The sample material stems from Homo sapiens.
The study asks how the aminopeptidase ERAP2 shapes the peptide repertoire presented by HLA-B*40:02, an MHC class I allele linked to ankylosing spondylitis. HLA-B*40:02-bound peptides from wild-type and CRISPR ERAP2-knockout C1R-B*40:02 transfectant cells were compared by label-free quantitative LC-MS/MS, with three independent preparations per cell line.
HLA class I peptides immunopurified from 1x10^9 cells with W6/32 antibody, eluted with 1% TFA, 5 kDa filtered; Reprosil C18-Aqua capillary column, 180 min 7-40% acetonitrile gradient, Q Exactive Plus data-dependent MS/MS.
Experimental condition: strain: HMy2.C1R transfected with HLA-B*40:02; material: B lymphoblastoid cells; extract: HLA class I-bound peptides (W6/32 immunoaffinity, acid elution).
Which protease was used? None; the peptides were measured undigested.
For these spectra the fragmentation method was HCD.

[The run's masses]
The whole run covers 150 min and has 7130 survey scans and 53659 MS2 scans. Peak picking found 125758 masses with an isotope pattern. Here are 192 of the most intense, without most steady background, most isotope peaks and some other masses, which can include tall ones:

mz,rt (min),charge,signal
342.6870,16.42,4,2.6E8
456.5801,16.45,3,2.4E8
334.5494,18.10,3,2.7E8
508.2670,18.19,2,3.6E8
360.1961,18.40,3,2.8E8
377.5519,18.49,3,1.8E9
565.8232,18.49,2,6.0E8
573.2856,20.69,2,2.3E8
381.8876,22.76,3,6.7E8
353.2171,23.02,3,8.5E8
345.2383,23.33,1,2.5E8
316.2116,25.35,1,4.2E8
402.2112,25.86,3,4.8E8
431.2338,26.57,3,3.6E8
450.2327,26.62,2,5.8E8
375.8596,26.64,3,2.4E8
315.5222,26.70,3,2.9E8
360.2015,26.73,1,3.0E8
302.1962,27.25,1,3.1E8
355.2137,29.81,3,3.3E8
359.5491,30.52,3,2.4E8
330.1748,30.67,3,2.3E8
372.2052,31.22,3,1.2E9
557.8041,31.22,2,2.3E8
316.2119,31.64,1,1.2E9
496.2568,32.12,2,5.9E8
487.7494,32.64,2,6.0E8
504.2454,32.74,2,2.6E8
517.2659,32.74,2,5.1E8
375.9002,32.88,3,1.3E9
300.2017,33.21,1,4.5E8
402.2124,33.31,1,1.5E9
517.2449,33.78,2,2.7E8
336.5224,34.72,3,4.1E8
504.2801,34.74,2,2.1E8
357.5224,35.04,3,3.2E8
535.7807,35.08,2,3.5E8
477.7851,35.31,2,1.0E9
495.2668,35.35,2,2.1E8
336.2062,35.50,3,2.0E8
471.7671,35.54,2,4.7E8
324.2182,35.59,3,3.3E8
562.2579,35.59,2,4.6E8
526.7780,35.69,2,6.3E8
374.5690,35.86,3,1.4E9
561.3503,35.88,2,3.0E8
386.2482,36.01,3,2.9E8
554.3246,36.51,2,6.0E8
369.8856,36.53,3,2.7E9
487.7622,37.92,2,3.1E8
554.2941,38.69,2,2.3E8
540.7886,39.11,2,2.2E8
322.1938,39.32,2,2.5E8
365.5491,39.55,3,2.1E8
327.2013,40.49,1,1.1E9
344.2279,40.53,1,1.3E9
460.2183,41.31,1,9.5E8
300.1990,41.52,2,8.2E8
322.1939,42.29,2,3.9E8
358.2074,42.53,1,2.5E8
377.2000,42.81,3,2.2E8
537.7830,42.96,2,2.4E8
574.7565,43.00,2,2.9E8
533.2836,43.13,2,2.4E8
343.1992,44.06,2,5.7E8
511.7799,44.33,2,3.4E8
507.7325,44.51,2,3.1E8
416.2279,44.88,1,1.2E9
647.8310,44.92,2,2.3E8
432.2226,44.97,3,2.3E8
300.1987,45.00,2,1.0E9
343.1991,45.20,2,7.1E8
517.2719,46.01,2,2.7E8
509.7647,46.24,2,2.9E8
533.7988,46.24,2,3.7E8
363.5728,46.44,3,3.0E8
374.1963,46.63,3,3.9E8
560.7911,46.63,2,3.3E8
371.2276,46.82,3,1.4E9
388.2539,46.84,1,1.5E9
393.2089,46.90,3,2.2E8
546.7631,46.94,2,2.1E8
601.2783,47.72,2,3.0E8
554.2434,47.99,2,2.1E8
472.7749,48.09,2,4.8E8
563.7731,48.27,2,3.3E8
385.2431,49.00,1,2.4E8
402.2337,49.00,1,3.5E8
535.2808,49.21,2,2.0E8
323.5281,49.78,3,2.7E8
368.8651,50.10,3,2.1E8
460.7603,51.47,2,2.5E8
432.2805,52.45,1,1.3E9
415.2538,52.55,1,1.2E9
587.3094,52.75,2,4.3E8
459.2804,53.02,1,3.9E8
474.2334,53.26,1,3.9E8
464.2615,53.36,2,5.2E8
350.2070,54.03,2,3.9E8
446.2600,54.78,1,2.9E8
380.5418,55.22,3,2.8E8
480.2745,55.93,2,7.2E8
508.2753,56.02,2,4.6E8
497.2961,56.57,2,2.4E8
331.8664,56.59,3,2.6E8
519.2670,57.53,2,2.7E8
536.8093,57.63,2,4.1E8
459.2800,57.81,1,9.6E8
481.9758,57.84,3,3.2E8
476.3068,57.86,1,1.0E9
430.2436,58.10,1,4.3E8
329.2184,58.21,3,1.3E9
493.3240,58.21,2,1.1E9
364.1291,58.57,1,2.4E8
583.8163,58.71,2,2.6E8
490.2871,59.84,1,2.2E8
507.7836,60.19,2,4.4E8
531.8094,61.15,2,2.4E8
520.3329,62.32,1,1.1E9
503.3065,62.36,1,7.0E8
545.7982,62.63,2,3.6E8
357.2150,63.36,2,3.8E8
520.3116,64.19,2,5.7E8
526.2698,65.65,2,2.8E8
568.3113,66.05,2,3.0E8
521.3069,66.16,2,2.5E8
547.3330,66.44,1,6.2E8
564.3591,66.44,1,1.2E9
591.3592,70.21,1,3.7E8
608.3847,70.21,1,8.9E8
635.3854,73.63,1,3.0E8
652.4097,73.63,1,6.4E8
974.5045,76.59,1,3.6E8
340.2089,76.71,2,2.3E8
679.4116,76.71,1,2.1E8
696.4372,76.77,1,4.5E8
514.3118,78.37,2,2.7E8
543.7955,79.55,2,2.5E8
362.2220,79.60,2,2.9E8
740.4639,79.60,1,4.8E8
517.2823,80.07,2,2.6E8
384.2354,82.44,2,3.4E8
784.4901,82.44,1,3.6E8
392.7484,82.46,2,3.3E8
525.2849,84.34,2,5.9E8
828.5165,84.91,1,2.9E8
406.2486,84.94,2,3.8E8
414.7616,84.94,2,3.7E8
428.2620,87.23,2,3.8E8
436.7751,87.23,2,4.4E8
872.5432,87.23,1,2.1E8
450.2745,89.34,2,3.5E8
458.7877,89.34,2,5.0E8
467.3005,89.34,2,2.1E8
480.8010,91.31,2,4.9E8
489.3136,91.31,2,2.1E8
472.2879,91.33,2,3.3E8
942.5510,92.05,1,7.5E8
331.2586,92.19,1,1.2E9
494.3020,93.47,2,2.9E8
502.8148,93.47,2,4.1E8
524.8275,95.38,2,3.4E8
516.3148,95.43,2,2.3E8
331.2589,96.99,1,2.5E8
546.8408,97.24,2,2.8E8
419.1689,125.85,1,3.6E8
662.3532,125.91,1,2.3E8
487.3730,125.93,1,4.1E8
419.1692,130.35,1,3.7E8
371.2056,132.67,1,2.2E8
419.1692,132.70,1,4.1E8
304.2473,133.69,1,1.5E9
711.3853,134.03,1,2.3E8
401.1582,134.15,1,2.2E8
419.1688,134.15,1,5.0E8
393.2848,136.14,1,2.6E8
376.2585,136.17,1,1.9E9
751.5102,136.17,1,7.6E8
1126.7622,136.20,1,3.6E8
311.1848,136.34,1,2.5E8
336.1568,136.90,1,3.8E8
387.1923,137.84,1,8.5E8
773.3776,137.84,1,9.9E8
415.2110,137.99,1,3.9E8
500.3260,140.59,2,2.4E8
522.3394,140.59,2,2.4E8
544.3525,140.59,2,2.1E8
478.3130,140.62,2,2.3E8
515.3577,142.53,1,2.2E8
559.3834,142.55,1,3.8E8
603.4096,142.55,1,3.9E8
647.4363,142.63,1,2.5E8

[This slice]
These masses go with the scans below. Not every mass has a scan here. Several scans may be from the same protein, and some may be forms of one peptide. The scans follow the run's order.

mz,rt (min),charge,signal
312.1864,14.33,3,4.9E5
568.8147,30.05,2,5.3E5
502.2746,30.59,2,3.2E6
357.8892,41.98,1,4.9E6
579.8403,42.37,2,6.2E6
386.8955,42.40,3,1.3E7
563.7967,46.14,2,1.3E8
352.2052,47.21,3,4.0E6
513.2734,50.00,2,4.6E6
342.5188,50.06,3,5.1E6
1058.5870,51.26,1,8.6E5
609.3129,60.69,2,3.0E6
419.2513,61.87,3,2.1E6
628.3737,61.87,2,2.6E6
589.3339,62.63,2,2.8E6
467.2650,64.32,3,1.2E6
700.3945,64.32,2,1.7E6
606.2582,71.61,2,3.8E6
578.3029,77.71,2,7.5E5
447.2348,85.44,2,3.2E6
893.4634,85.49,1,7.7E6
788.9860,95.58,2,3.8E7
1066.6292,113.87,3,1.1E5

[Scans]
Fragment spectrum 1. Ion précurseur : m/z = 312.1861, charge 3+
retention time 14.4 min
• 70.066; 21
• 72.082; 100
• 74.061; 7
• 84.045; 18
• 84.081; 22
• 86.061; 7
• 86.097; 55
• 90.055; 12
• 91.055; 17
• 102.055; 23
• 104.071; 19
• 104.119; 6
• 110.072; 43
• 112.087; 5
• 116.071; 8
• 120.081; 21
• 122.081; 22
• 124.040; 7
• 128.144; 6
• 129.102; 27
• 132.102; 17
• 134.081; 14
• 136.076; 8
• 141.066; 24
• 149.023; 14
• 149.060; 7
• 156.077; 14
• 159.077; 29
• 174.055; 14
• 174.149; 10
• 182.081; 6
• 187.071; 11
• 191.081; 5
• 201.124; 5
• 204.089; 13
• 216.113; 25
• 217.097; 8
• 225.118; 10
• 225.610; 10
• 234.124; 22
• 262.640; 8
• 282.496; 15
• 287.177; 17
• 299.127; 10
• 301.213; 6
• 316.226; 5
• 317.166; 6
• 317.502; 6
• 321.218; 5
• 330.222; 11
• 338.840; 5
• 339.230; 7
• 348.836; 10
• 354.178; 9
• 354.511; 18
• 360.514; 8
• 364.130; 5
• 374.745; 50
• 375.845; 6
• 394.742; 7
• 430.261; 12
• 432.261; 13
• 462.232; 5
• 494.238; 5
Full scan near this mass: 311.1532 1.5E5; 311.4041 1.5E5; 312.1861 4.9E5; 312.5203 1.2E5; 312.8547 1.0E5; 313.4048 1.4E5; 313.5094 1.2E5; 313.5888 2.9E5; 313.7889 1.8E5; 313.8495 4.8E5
Call: GEFKRKVA 95%
Source protein: Ubiquitin-conjugating enzyme E2 G1 (UBE2G1, P62253)
Assigned peaks: 72.082 is imm(V), 84.045 is imm(E-H2O), 84.081 is imm(K-NH3), 90.055 is y1, 102.055 is imm(E), 112.087 is imm(R-NH3), 120.081 is imm(F), 159.077 is a2, 187.071 is b2, 301.213 is y5^2+, 374.745 is y6^2+, 430.261 is y7-H2O^2+, 462.232 is b4

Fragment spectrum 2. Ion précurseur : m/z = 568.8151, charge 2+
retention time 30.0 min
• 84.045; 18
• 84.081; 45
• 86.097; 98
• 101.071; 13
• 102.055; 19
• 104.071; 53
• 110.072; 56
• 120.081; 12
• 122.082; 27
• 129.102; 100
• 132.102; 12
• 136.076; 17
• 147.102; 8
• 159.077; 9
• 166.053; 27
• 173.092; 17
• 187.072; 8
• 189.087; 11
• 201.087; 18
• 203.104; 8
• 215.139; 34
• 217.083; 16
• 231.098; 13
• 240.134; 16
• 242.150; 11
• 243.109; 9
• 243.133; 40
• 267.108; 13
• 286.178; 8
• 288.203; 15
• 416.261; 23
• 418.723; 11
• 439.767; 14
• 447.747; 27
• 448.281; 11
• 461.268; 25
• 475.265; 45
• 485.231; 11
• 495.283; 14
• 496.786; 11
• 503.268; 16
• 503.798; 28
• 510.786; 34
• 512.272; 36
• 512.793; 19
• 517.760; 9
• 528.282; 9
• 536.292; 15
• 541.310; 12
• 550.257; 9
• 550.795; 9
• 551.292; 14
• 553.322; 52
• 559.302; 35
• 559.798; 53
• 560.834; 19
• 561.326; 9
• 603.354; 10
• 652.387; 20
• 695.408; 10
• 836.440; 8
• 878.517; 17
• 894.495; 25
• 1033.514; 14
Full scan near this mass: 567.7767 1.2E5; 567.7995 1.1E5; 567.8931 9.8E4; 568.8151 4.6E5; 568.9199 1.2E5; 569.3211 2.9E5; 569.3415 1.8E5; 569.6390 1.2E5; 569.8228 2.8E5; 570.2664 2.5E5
Call: LENQVHQRI 98%
Source protein: E1A-binding protein p400 (EP400, Q96L91)
Assigned peaks: 84.045 is imm(E-H2O), 86.097 is imm(L/I), 101.071 is imm(Q), 102.055 is imm(E), 110.072 is imm(H), 132.102 is y1, 215.139 is a2, 243.133 is b2, 288.203 is y2, 416.261 is y3, 447.747 is y7^2+, 485.231 is b4, 503.268 is b8^2+, 512.272 is y8^2+, 536.292 is y4-NH3, 553.322 is y4, 559.798 is p-H2O^2+, 652.387 is y5, 894.495 is y7

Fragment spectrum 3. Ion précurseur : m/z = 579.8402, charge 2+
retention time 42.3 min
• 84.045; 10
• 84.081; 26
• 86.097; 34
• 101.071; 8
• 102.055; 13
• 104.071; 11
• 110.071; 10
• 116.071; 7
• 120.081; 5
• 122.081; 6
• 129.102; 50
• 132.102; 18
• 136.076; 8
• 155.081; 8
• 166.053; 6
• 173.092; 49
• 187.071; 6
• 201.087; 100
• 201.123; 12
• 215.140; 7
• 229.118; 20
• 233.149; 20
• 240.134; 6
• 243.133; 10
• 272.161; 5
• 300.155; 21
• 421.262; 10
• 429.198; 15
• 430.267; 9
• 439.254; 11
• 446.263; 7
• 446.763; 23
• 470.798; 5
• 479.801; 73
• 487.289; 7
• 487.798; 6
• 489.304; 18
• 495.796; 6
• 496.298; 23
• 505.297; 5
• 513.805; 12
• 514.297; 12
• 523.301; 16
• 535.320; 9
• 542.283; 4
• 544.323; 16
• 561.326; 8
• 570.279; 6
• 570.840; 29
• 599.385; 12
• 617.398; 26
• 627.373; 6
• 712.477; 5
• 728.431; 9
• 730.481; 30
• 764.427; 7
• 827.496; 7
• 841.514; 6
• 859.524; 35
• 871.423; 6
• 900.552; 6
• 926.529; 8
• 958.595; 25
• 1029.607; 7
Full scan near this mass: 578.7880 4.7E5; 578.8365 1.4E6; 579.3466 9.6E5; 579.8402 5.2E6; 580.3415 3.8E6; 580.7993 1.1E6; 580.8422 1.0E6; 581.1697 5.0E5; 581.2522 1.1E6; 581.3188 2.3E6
Call: AEVELKKGATL 99%
Source protein: Pyruvate kinase PKM (PKM, P14618)
Assigned peaks: 84.045 is imm(E-H2O), 84.081 is imm(K-NH3), 86.097 is imm(L/I), 102.055 is imm(E), 132.102 is y1, 173.092 is a2, 201.087 is b2, 201.123 is EV-CO internal, 215.140 is y2-H2O, 229.118 is EV internal, 233.149 is y2, 243.133 is EL internal, 272.161 is a3, 300.155 is b3, 421.262 is y8-H2O^2+, 429.198 is b4, 430.267 is y8^2+, 470.798 is y9-H2O^2+, 479.801 is y9^2+, 489.304 is y5, 514.297 is b10^2+, 535.320 is y10-H2O^2+, 542.283 is b5, 544.323 is y10^2+, 570.840 is p-H2O^2+, 599.385 is y6-H2O, 617.398 is y6, 712.477 is y7-H2O, 730.481 is y7, 841.514 is y8-H2O, 859.524 is y8, 926.529 is b9, 958.595 is y9

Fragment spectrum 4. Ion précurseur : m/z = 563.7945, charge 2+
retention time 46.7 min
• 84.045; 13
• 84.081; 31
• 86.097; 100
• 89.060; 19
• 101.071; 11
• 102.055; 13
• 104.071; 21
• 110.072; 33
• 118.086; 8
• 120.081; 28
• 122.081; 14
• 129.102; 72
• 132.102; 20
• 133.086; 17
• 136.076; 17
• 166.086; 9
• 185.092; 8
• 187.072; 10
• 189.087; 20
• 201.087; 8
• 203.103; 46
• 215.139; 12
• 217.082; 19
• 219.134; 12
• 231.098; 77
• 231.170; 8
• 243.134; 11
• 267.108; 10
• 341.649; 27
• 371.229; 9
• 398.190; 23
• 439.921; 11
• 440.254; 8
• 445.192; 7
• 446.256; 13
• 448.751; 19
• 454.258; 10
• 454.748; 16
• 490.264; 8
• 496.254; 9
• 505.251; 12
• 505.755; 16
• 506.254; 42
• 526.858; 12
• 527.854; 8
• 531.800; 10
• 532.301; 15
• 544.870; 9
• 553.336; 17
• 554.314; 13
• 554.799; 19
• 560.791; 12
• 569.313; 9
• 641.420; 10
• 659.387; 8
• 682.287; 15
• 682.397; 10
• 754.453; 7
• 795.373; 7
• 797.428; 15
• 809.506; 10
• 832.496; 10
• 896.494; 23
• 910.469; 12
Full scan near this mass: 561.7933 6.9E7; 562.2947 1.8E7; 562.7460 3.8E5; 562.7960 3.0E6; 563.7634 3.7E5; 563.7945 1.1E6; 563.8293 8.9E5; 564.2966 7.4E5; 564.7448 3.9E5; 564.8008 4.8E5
Call: TEVDIKM(+15.99)KF 99%
Source protein: Sterile alpha motif domain-containing protein 9-like (SAMD9L, Q8IVG5)
Assigned peaks: 84.045 is imm(E-H2O), 84.081 is imm(K-NH3), 86.097 is imm(L/I), 102.055 is imm(E), 120.081 is imm(F), 166.086 is y1, 203.103 is a2, 231.098 is b2, 445.192 is b4, 448.751 is y7^2+, 531.800 is p-CH4SO^2+, 569.313 is y4, 682.397 is y5, 797.428 is y6, 832.496 is y7-CH4SO, 896.494 is y7

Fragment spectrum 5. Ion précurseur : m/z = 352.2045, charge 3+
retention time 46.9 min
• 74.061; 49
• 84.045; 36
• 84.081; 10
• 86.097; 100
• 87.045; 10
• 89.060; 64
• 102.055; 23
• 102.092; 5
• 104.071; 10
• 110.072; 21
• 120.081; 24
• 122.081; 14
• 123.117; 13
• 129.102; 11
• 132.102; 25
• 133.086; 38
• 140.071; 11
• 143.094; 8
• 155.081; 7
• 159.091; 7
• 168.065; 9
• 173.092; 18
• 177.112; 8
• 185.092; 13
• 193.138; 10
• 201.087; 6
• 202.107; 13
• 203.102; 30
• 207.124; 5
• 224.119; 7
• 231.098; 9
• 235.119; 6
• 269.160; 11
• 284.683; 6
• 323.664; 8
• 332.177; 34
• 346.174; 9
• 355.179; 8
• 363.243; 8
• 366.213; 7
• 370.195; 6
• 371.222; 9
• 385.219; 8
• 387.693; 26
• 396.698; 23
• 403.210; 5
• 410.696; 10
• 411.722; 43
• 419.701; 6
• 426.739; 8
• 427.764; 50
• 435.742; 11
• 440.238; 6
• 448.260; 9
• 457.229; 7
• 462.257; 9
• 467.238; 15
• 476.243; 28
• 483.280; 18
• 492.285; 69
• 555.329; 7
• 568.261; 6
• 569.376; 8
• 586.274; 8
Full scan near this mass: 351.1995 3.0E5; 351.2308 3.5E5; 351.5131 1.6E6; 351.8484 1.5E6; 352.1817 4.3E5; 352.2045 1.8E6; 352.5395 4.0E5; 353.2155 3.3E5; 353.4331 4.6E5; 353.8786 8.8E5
Call: AEERPRIAL 99%
Source protein: Disco-interacting protein 2 homolog A (DIP2A, Q14689) (or a close relative)
Assigned peaks: 84.045 is imm(E-H2O), 86.097 is imm(L/I), 102.055 is imm(E), 132.102 is y1, 173.092 is a2, 201.087 is b2, 363.243 is y6^2+, 370.195 is b6^2+, 426.739 is b7^2+, 427.764 is y7^2+, 462.257 is b8^2+, 483.280 is y8-H2O^2+, 492.285 is y8^2+, 569.376 is y5

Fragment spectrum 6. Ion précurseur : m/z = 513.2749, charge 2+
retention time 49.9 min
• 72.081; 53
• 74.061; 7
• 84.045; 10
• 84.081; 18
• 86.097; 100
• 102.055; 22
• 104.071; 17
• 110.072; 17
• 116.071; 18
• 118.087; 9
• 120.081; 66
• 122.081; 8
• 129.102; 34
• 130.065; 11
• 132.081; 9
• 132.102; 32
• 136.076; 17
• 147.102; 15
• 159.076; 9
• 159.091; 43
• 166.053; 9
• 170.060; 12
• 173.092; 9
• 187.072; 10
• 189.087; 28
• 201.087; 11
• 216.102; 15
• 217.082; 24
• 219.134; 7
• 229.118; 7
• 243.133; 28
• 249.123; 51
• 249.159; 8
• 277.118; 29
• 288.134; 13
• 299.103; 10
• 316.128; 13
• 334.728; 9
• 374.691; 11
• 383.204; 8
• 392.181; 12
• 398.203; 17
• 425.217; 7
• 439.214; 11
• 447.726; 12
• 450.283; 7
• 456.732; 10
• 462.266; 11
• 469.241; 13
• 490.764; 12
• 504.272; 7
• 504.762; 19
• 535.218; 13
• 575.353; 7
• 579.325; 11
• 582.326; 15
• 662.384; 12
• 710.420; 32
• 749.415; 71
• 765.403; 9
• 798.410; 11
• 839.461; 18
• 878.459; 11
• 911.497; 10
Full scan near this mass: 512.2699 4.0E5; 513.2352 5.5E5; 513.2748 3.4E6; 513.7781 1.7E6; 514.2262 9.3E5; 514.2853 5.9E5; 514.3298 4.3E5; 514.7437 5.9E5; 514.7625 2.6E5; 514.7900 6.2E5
Call: WEKIAHEL 99%
Source protein: DnaJ homolog subfamily C member 1 (DNAJC1, Q96KC8)
Assigned peaks: 84.045 is imm(E-H2O), 84.081 is imm(K-NH3), 86.097 is imm(L/I), 102.055 is imm(E), 110.072 is imm(H), 132.102 is y1, 159.091 is imm(W), 243.133 is y2-H2O, 288.134 is a2, 316.128 is b2, 374.691 is b6-NH3^2+, 383.204 is b6^2+, 398.203 is y3, 439.214 is b7-NH3^2+, 447.726 is b7^2+, 450.283 is KIAH internal, 469.241 is y4, 504.272 is p-H2O^2+, 504.762 is p-NH3^2+, 582.326 is y5, 710.420 is y6, 765.403 is b6, 839.461 is y7

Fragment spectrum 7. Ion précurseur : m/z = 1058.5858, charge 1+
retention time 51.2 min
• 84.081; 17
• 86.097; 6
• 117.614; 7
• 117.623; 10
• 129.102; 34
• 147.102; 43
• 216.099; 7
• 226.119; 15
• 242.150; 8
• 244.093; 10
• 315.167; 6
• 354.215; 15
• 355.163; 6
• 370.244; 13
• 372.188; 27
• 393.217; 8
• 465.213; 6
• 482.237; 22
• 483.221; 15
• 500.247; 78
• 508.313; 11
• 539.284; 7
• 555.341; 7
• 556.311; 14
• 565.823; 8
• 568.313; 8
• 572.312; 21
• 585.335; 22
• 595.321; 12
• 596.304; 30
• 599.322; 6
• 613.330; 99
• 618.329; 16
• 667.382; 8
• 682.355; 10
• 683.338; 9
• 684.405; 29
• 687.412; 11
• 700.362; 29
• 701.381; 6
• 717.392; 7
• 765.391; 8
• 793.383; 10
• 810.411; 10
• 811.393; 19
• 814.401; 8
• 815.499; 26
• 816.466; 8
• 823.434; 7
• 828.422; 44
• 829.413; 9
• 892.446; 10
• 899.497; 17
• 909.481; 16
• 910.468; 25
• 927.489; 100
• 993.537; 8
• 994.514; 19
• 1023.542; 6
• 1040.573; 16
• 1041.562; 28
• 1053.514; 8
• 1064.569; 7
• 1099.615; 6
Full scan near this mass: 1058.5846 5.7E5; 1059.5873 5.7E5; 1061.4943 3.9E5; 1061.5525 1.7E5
Call: NEKQISQVL 99%
Source protein: Rho GTPase-activating protein 35 (ARHGAP35, Q9NRY4)
Assigned peaks: 84.081 is imm(K-NH3), 86.097 is imm(L/I), 216.099 is a2, 242.150 is QI internal, 244.093 is b2, 315.167 is SQV internal, 370.244 is KQI internal, 372.188 is b3, 482.237 is b4-H2O, 483.221 is b4-NH3, 500.247 is b4, 585.335 is a5, 595.321 is b5-H2O, 596.304 is b5-NH3, 613.330 is b5, 682.355 is b6-H2O, 683.338 is b6-NH3, 700.362 is b6, 810.411 is b7-H2O, 811.393 is b7-NH3, 815.499 is y7, 828.422 is b7, 899.497 is a8, 909.481 is b8-H2O, 910.468 is b8-NH3, 927.489 is b8, 1040.573 is p-H2O, 1041.562 is p-NH3

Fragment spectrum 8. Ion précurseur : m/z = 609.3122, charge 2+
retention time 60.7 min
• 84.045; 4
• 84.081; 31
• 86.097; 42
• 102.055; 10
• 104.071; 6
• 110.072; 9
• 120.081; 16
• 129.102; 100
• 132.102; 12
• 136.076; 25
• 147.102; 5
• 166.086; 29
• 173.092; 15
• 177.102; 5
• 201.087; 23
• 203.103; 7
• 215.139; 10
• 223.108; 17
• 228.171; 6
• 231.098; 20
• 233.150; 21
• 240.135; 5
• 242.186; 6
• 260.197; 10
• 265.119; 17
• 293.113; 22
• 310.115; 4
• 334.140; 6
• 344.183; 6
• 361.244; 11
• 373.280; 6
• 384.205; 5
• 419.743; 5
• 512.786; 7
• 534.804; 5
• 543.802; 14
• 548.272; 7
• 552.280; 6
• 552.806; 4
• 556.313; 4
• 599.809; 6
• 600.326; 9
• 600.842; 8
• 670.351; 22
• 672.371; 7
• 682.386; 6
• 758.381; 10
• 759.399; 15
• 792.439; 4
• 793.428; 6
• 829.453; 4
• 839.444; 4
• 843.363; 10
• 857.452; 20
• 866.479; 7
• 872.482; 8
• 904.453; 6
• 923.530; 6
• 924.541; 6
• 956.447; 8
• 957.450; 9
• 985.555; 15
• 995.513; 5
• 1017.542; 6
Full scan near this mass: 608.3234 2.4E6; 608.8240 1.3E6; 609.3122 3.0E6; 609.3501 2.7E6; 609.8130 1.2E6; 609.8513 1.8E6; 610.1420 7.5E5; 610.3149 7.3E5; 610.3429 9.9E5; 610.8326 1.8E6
Call: AELNKNPVEGF 99%
Source protein: Ubiquitin-conjugating enzyme E2 G1 (UBE2G1, P62253)
Assigned peaks: 84.045 is imm(E-H2O), 84.081 is imm(K-NH3), 86.097 is imm(L/I), 102.055 is imm(E), 120.081 is imm(F), 166.086 is y1, 173.092 is a2, 201.087 is b2, 223.108 is y2, 334.140 is y3-H2O, 384.205 is b7^2+, 548.272 is y5, 556.313 is b5, 670.351 is b6, 866.479 is b8, 904.453 is y8, 995.513 is b9, 1017.542 is y9

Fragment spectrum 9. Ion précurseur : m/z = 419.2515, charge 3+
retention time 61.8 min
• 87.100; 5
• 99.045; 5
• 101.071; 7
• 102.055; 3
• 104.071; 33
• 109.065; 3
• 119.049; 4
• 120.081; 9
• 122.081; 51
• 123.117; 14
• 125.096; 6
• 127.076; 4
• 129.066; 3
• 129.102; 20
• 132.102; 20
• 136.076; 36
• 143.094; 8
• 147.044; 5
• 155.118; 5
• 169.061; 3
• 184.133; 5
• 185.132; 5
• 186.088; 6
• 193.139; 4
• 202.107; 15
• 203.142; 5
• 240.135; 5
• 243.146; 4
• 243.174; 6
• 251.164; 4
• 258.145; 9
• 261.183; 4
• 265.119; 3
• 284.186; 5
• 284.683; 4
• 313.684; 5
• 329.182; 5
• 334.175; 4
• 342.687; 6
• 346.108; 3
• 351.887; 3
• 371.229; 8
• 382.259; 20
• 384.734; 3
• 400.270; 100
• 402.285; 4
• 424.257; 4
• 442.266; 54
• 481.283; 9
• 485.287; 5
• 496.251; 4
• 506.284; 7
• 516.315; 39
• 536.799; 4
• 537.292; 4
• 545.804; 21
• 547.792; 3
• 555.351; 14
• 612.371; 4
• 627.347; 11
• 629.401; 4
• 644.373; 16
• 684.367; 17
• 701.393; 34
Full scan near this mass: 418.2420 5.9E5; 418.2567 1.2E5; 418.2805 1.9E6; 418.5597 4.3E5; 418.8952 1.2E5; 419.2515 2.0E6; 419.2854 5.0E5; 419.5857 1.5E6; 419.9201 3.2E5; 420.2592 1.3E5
Call: KELALGQDRIL 99%
Source protein: D-dopachrome decarboxylase (DDT, P30046)
Assigned peaks: 101.071 is imm(Q), 102.055 is imm(E), 132.102 is y1, 240.135 is b2-H2O, 258.145 is b2, 313.684 is y5-H2O^2+, 342.687 is y6-NH3^2+, 371.229 is b3, 424.257 is b4-H2O, 442.266 is b4, 506.284 is b9^2+, 516.315 is y4, 555.351 is b5, 612.371 is b6, 627.347 is y5-NH3, 644.373 is y5, 684.367 is y6-NH3, 701.393 is y6

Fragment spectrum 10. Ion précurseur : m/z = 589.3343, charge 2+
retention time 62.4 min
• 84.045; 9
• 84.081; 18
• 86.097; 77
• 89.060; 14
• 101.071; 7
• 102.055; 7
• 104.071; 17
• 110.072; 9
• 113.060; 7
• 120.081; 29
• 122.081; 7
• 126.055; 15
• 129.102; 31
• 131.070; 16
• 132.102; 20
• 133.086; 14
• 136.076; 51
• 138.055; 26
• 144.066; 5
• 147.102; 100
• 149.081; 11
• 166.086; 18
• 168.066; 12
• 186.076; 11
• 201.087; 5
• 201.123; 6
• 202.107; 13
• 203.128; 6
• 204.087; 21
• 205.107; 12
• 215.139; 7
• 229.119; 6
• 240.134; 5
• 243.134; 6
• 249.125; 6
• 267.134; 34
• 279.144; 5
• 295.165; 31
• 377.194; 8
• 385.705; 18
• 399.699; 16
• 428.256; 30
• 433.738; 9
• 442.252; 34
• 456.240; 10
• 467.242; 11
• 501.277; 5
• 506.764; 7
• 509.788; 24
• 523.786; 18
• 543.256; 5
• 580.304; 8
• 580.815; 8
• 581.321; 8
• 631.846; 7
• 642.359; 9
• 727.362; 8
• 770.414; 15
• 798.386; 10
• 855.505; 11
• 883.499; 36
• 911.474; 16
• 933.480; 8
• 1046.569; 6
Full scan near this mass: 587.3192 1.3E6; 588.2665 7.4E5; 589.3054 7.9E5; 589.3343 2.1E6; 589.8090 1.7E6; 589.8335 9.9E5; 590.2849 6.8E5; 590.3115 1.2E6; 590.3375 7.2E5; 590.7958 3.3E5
Call: KERLDQIYL 95%
Source protein: E1A-binding protein p400 (EP400, Q96L91)
Assigned peaks: 84.045 is imm(E-H2O), 84.081 is imm(K-NH3), 86.097 is imm(L/I), 101.071 is imm(Q), 102.055 is imm(E), 132.102 is y1, 136.076 is imm(Y), 240.134 is b2-H2O, 295.165 is y2, 377.194 is b6-NH3^2+, 385.705 is b6^2+, 433.738 is b7-NH3^2+, 442.252 is b7^2+, 523.786 is b8^2+, 580.815 is p-NH3^2+, 581.321 is p-NH3^2+ M+1, 642.359 is b5, 770.414 is b6, 855.505 is a7, 883.499 is b7, 1046.569 is b8

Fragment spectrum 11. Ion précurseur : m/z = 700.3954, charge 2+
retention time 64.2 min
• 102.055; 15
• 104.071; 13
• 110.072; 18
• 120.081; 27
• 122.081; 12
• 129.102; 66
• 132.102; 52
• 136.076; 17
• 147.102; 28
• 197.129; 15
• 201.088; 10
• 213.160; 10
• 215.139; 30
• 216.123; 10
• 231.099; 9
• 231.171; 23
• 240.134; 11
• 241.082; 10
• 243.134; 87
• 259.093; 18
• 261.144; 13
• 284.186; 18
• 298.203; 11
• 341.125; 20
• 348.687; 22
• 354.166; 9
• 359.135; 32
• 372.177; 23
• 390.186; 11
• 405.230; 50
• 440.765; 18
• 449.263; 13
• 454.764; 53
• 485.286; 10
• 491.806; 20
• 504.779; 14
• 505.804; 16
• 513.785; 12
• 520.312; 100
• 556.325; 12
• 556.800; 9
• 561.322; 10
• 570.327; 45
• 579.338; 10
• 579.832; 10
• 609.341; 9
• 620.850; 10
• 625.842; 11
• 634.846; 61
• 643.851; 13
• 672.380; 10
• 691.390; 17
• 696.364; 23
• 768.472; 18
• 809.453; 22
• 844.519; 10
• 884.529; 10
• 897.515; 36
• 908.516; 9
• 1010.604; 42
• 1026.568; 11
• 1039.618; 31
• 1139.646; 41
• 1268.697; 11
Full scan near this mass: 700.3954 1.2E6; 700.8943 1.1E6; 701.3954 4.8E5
Call: LEKRLQEIEEL 99%
Source protein: SRSF protein kinase 2 (SRPK2, P78362)
Assigned peaks: 102.055 is imm(E), 132.102 is y1, 215.139 is a2, 243.134 is b2, 261.144 is y2, 372.177 is y3-H2O, 390.186 is y3, 449.263 is b7^2+, 505.804 is b8^2+, 561.322 is b9-H2O^2+, 570.327 is b9^2+, 579.338 is y9^2+, 625.842 is b10-H2O^2+, 634.846 is b10^2+, 643.851 is y10^2+, 691.390 is p-H2O^2+, 768.472 is b6, 897.515 is b7, 1010.604 is b8, 1139.646 is b9, 1268.697 is b10

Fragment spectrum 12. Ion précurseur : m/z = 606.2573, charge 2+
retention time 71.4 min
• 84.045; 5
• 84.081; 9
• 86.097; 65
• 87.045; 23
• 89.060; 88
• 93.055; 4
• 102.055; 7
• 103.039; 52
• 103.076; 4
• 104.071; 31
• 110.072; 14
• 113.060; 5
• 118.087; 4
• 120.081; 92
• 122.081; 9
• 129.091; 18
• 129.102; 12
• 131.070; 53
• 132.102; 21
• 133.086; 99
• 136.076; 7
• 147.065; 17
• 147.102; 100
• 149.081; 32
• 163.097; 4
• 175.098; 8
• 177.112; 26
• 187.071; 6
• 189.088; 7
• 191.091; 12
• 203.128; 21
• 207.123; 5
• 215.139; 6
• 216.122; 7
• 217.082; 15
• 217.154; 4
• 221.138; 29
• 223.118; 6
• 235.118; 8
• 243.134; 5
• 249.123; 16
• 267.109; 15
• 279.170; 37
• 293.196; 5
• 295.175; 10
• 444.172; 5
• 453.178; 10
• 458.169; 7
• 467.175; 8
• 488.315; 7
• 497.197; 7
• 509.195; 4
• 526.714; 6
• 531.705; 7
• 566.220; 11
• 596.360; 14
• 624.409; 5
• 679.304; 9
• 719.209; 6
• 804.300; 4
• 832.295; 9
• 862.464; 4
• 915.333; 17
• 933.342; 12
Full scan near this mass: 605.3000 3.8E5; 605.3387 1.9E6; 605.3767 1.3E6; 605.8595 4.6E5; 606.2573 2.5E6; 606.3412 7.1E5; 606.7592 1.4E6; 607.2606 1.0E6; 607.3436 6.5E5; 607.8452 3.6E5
Call: no reliable match

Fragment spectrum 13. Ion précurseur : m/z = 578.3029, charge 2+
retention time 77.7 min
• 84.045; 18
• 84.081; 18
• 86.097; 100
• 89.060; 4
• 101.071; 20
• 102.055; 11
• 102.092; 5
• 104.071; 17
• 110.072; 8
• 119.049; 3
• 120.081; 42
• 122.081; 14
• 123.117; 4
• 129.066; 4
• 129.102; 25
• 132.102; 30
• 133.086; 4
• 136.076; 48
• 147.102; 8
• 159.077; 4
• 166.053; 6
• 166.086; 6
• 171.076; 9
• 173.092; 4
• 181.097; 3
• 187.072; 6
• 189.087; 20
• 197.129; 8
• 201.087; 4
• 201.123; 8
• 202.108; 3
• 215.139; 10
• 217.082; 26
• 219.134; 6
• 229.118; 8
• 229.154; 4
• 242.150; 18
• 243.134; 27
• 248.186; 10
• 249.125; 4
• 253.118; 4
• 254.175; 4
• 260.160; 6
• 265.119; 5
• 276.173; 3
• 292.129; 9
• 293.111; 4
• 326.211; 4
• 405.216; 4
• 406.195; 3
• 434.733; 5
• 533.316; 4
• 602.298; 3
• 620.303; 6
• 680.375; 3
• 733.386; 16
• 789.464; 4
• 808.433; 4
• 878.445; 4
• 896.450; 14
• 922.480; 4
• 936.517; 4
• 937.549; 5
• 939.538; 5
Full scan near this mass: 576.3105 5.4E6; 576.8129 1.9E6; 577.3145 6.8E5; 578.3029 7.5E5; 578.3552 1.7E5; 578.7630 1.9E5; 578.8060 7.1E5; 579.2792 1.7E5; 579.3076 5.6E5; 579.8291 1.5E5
Call: TDFKQLYQI 90%
Source protein: Casein kinase II subunit alpha' (CSNK2A2, P19784)
Assigned peaks: 84.045 is imm(Q-NH3), 84.081 is imm(K-NH3), 86.097 is imm(L/I), 101.071 is imm(Q), 120.081 is imm(F), 132.102 is y1, 136.076 is imm(Y), 189.087 is a2, 217.082 is b2, 242.150 is y2-H2O, 243.134 is y2-NH3, 260.160 is y2, 276.173 is FK internal, 292.129 is YQ internal, 405.216 is y3-H2O, 406.195 is y3-NH3, 602.298 is b5-H2O, 620.303 is b5, 733.386 is b6, 878.445 is b7-H2O, 896.450 is b7, 939.538 is y7

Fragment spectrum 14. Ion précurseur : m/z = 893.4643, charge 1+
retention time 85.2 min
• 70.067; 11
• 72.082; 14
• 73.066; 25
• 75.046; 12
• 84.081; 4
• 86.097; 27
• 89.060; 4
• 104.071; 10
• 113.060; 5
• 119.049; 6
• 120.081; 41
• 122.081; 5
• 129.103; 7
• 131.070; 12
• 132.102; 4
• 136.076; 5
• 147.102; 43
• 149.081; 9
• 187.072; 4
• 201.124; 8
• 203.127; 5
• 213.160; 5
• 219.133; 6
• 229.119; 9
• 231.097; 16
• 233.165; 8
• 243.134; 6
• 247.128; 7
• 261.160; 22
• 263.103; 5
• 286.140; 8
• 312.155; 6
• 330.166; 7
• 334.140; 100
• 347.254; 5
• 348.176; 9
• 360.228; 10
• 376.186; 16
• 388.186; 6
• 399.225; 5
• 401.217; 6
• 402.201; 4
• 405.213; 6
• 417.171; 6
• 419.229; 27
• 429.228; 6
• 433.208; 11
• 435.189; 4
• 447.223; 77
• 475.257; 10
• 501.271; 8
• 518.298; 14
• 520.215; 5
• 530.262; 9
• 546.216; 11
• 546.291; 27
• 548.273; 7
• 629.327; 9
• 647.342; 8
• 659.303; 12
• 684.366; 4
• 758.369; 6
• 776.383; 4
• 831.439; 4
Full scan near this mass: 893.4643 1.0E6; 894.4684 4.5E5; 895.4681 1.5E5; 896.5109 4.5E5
Call: ADFLVTEV 90%
Source protein: Pyruvate kinase PKM (PKM, P14618)
Assigned peaks: 72.082 is imm(V), 86.097 is imm(L/I), 120.081 is imm(F), 187.072 is b2, 201.124 is VT internal, 213.160 is LV internal, 229.119 is y2-H2O, 231.097 is TE internal, 233.165 is FL-CO internal, 247.128 is y2, 261.160 is FL internal, 263.103 is DF internal, 330.166 is y3-H2O, 334.140 is b3, 348.176 is y3, 360.228 is FLV internal, 376.186 is DFL internal, 419.229 is a4, 447.223 is b4, 475.257 is DFLV internal, 518.298 is a5, 546.291 is b5, 629.327 is b6-H2O, 647.342 is b6, 758.369 is b7-H2O, 776.383 is b7

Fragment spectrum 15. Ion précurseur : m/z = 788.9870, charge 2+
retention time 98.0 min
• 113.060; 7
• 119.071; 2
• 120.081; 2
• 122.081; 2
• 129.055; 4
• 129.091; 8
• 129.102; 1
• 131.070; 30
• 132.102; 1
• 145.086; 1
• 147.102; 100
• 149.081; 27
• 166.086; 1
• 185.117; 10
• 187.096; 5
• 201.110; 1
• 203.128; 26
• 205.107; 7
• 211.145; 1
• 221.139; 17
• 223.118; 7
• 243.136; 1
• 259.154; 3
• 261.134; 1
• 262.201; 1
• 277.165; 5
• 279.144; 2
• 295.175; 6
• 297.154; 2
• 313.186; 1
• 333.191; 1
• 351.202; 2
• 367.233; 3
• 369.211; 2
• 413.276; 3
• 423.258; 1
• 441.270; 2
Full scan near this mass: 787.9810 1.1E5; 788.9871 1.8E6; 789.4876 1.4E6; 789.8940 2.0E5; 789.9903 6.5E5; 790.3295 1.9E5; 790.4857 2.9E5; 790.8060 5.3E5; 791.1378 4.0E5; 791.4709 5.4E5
Call: none found

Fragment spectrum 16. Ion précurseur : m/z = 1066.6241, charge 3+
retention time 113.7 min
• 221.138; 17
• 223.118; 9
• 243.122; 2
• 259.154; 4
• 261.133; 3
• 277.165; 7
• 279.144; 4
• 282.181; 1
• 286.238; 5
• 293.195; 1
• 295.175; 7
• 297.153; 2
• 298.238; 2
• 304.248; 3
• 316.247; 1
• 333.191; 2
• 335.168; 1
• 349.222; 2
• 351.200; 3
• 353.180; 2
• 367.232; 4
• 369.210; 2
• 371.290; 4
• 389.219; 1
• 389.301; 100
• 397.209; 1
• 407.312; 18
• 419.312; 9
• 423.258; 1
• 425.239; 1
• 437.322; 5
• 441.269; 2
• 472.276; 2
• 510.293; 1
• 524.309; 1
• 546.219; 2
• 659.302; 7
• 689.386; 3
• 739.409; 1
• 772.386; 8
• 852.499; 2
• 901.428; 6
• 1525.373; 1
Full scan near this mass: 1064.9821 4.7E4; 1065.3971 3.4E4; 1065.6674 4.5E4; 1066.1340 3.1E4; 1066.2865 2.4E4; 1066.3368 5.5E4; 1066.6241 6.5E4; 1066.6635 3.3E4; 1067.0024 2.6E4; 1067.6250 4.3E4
Call: unidentified

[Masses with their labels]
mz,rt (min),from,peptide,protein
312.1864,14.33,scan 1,GEFKRKVA,UBE2G1
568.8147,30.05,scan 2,LENQVHQRI,EP400
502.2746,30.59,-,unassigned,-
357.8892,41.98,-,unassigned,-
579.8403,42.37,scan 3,AEVELKKGATL,PKM
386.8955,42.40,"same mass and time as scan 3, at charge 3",AEVELKKGATL,PKM
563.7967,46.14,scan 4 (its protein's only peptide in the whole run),TEVDIKM(+15.99)KF,SAMD9L (rests on one peptide)
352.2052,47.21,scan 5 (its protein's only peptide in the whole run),AEERPRIAL,DIP2A (or a close relative) (rests on one peptide)
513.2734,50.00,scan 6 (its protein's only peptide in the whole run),WEKIAHEL,DNAJC1 (rests on one peptide)
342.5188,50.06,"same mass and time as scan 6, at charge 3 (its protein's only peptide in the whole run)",WEKIAHEL,DNAJC1 (rests on one peptide)
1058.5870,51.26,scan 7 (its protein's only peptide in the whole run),NEKQISQVL,ARHGAP35 (rests on one peptide)
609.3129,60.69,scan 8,AELNKNPVEGF,UBE2G1
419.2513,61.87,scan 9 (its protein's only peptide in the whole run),KELALGQDRIL,DDT (rests on one peptide)
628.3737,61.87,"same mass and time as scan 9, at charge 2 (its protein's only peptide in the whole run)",KELALGQDRIL,DDT (rests on one peptide)
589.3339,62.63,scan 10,KERLDQIYL,EP400
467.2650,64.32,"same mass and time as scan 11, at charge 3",LEKRLQEIEEL,SRPK2
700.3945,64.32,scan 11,LEKRLQEIEEL,SRPK2
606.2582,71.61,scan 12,unassigned,-
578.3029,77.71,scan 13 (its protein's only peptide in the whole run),TDFKQLYQI,CSNK2A2 (rests on one peptide)
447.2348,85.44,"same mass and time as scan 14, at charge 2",ADFLVTEV,PKM
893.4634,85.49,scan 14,ADFLVTEV,PKM
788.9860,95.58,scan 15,unassigned,-
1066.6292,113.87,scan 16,unassigned,-

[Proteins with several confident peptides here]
- Scans 1 and 8: 2 peptides of Ubiquitin-conjugating enzyme E2 G1 (UBE2G1, P62253). These scans cover residues 15-25 and 151-158 of its 170 residues.
- Scans 2 and 10: 2 peptides of E1A-binding protein p400 (EP400, Q96L91). These scans cover residues 777-785 and 1747-1755 of its 3159 residues.
- Scans 3 and 14: 2 peptides of Pyruvate kinase PKM (PKM, P14618). These scans cover residues 130-140 and 190-197 of its 531 residues.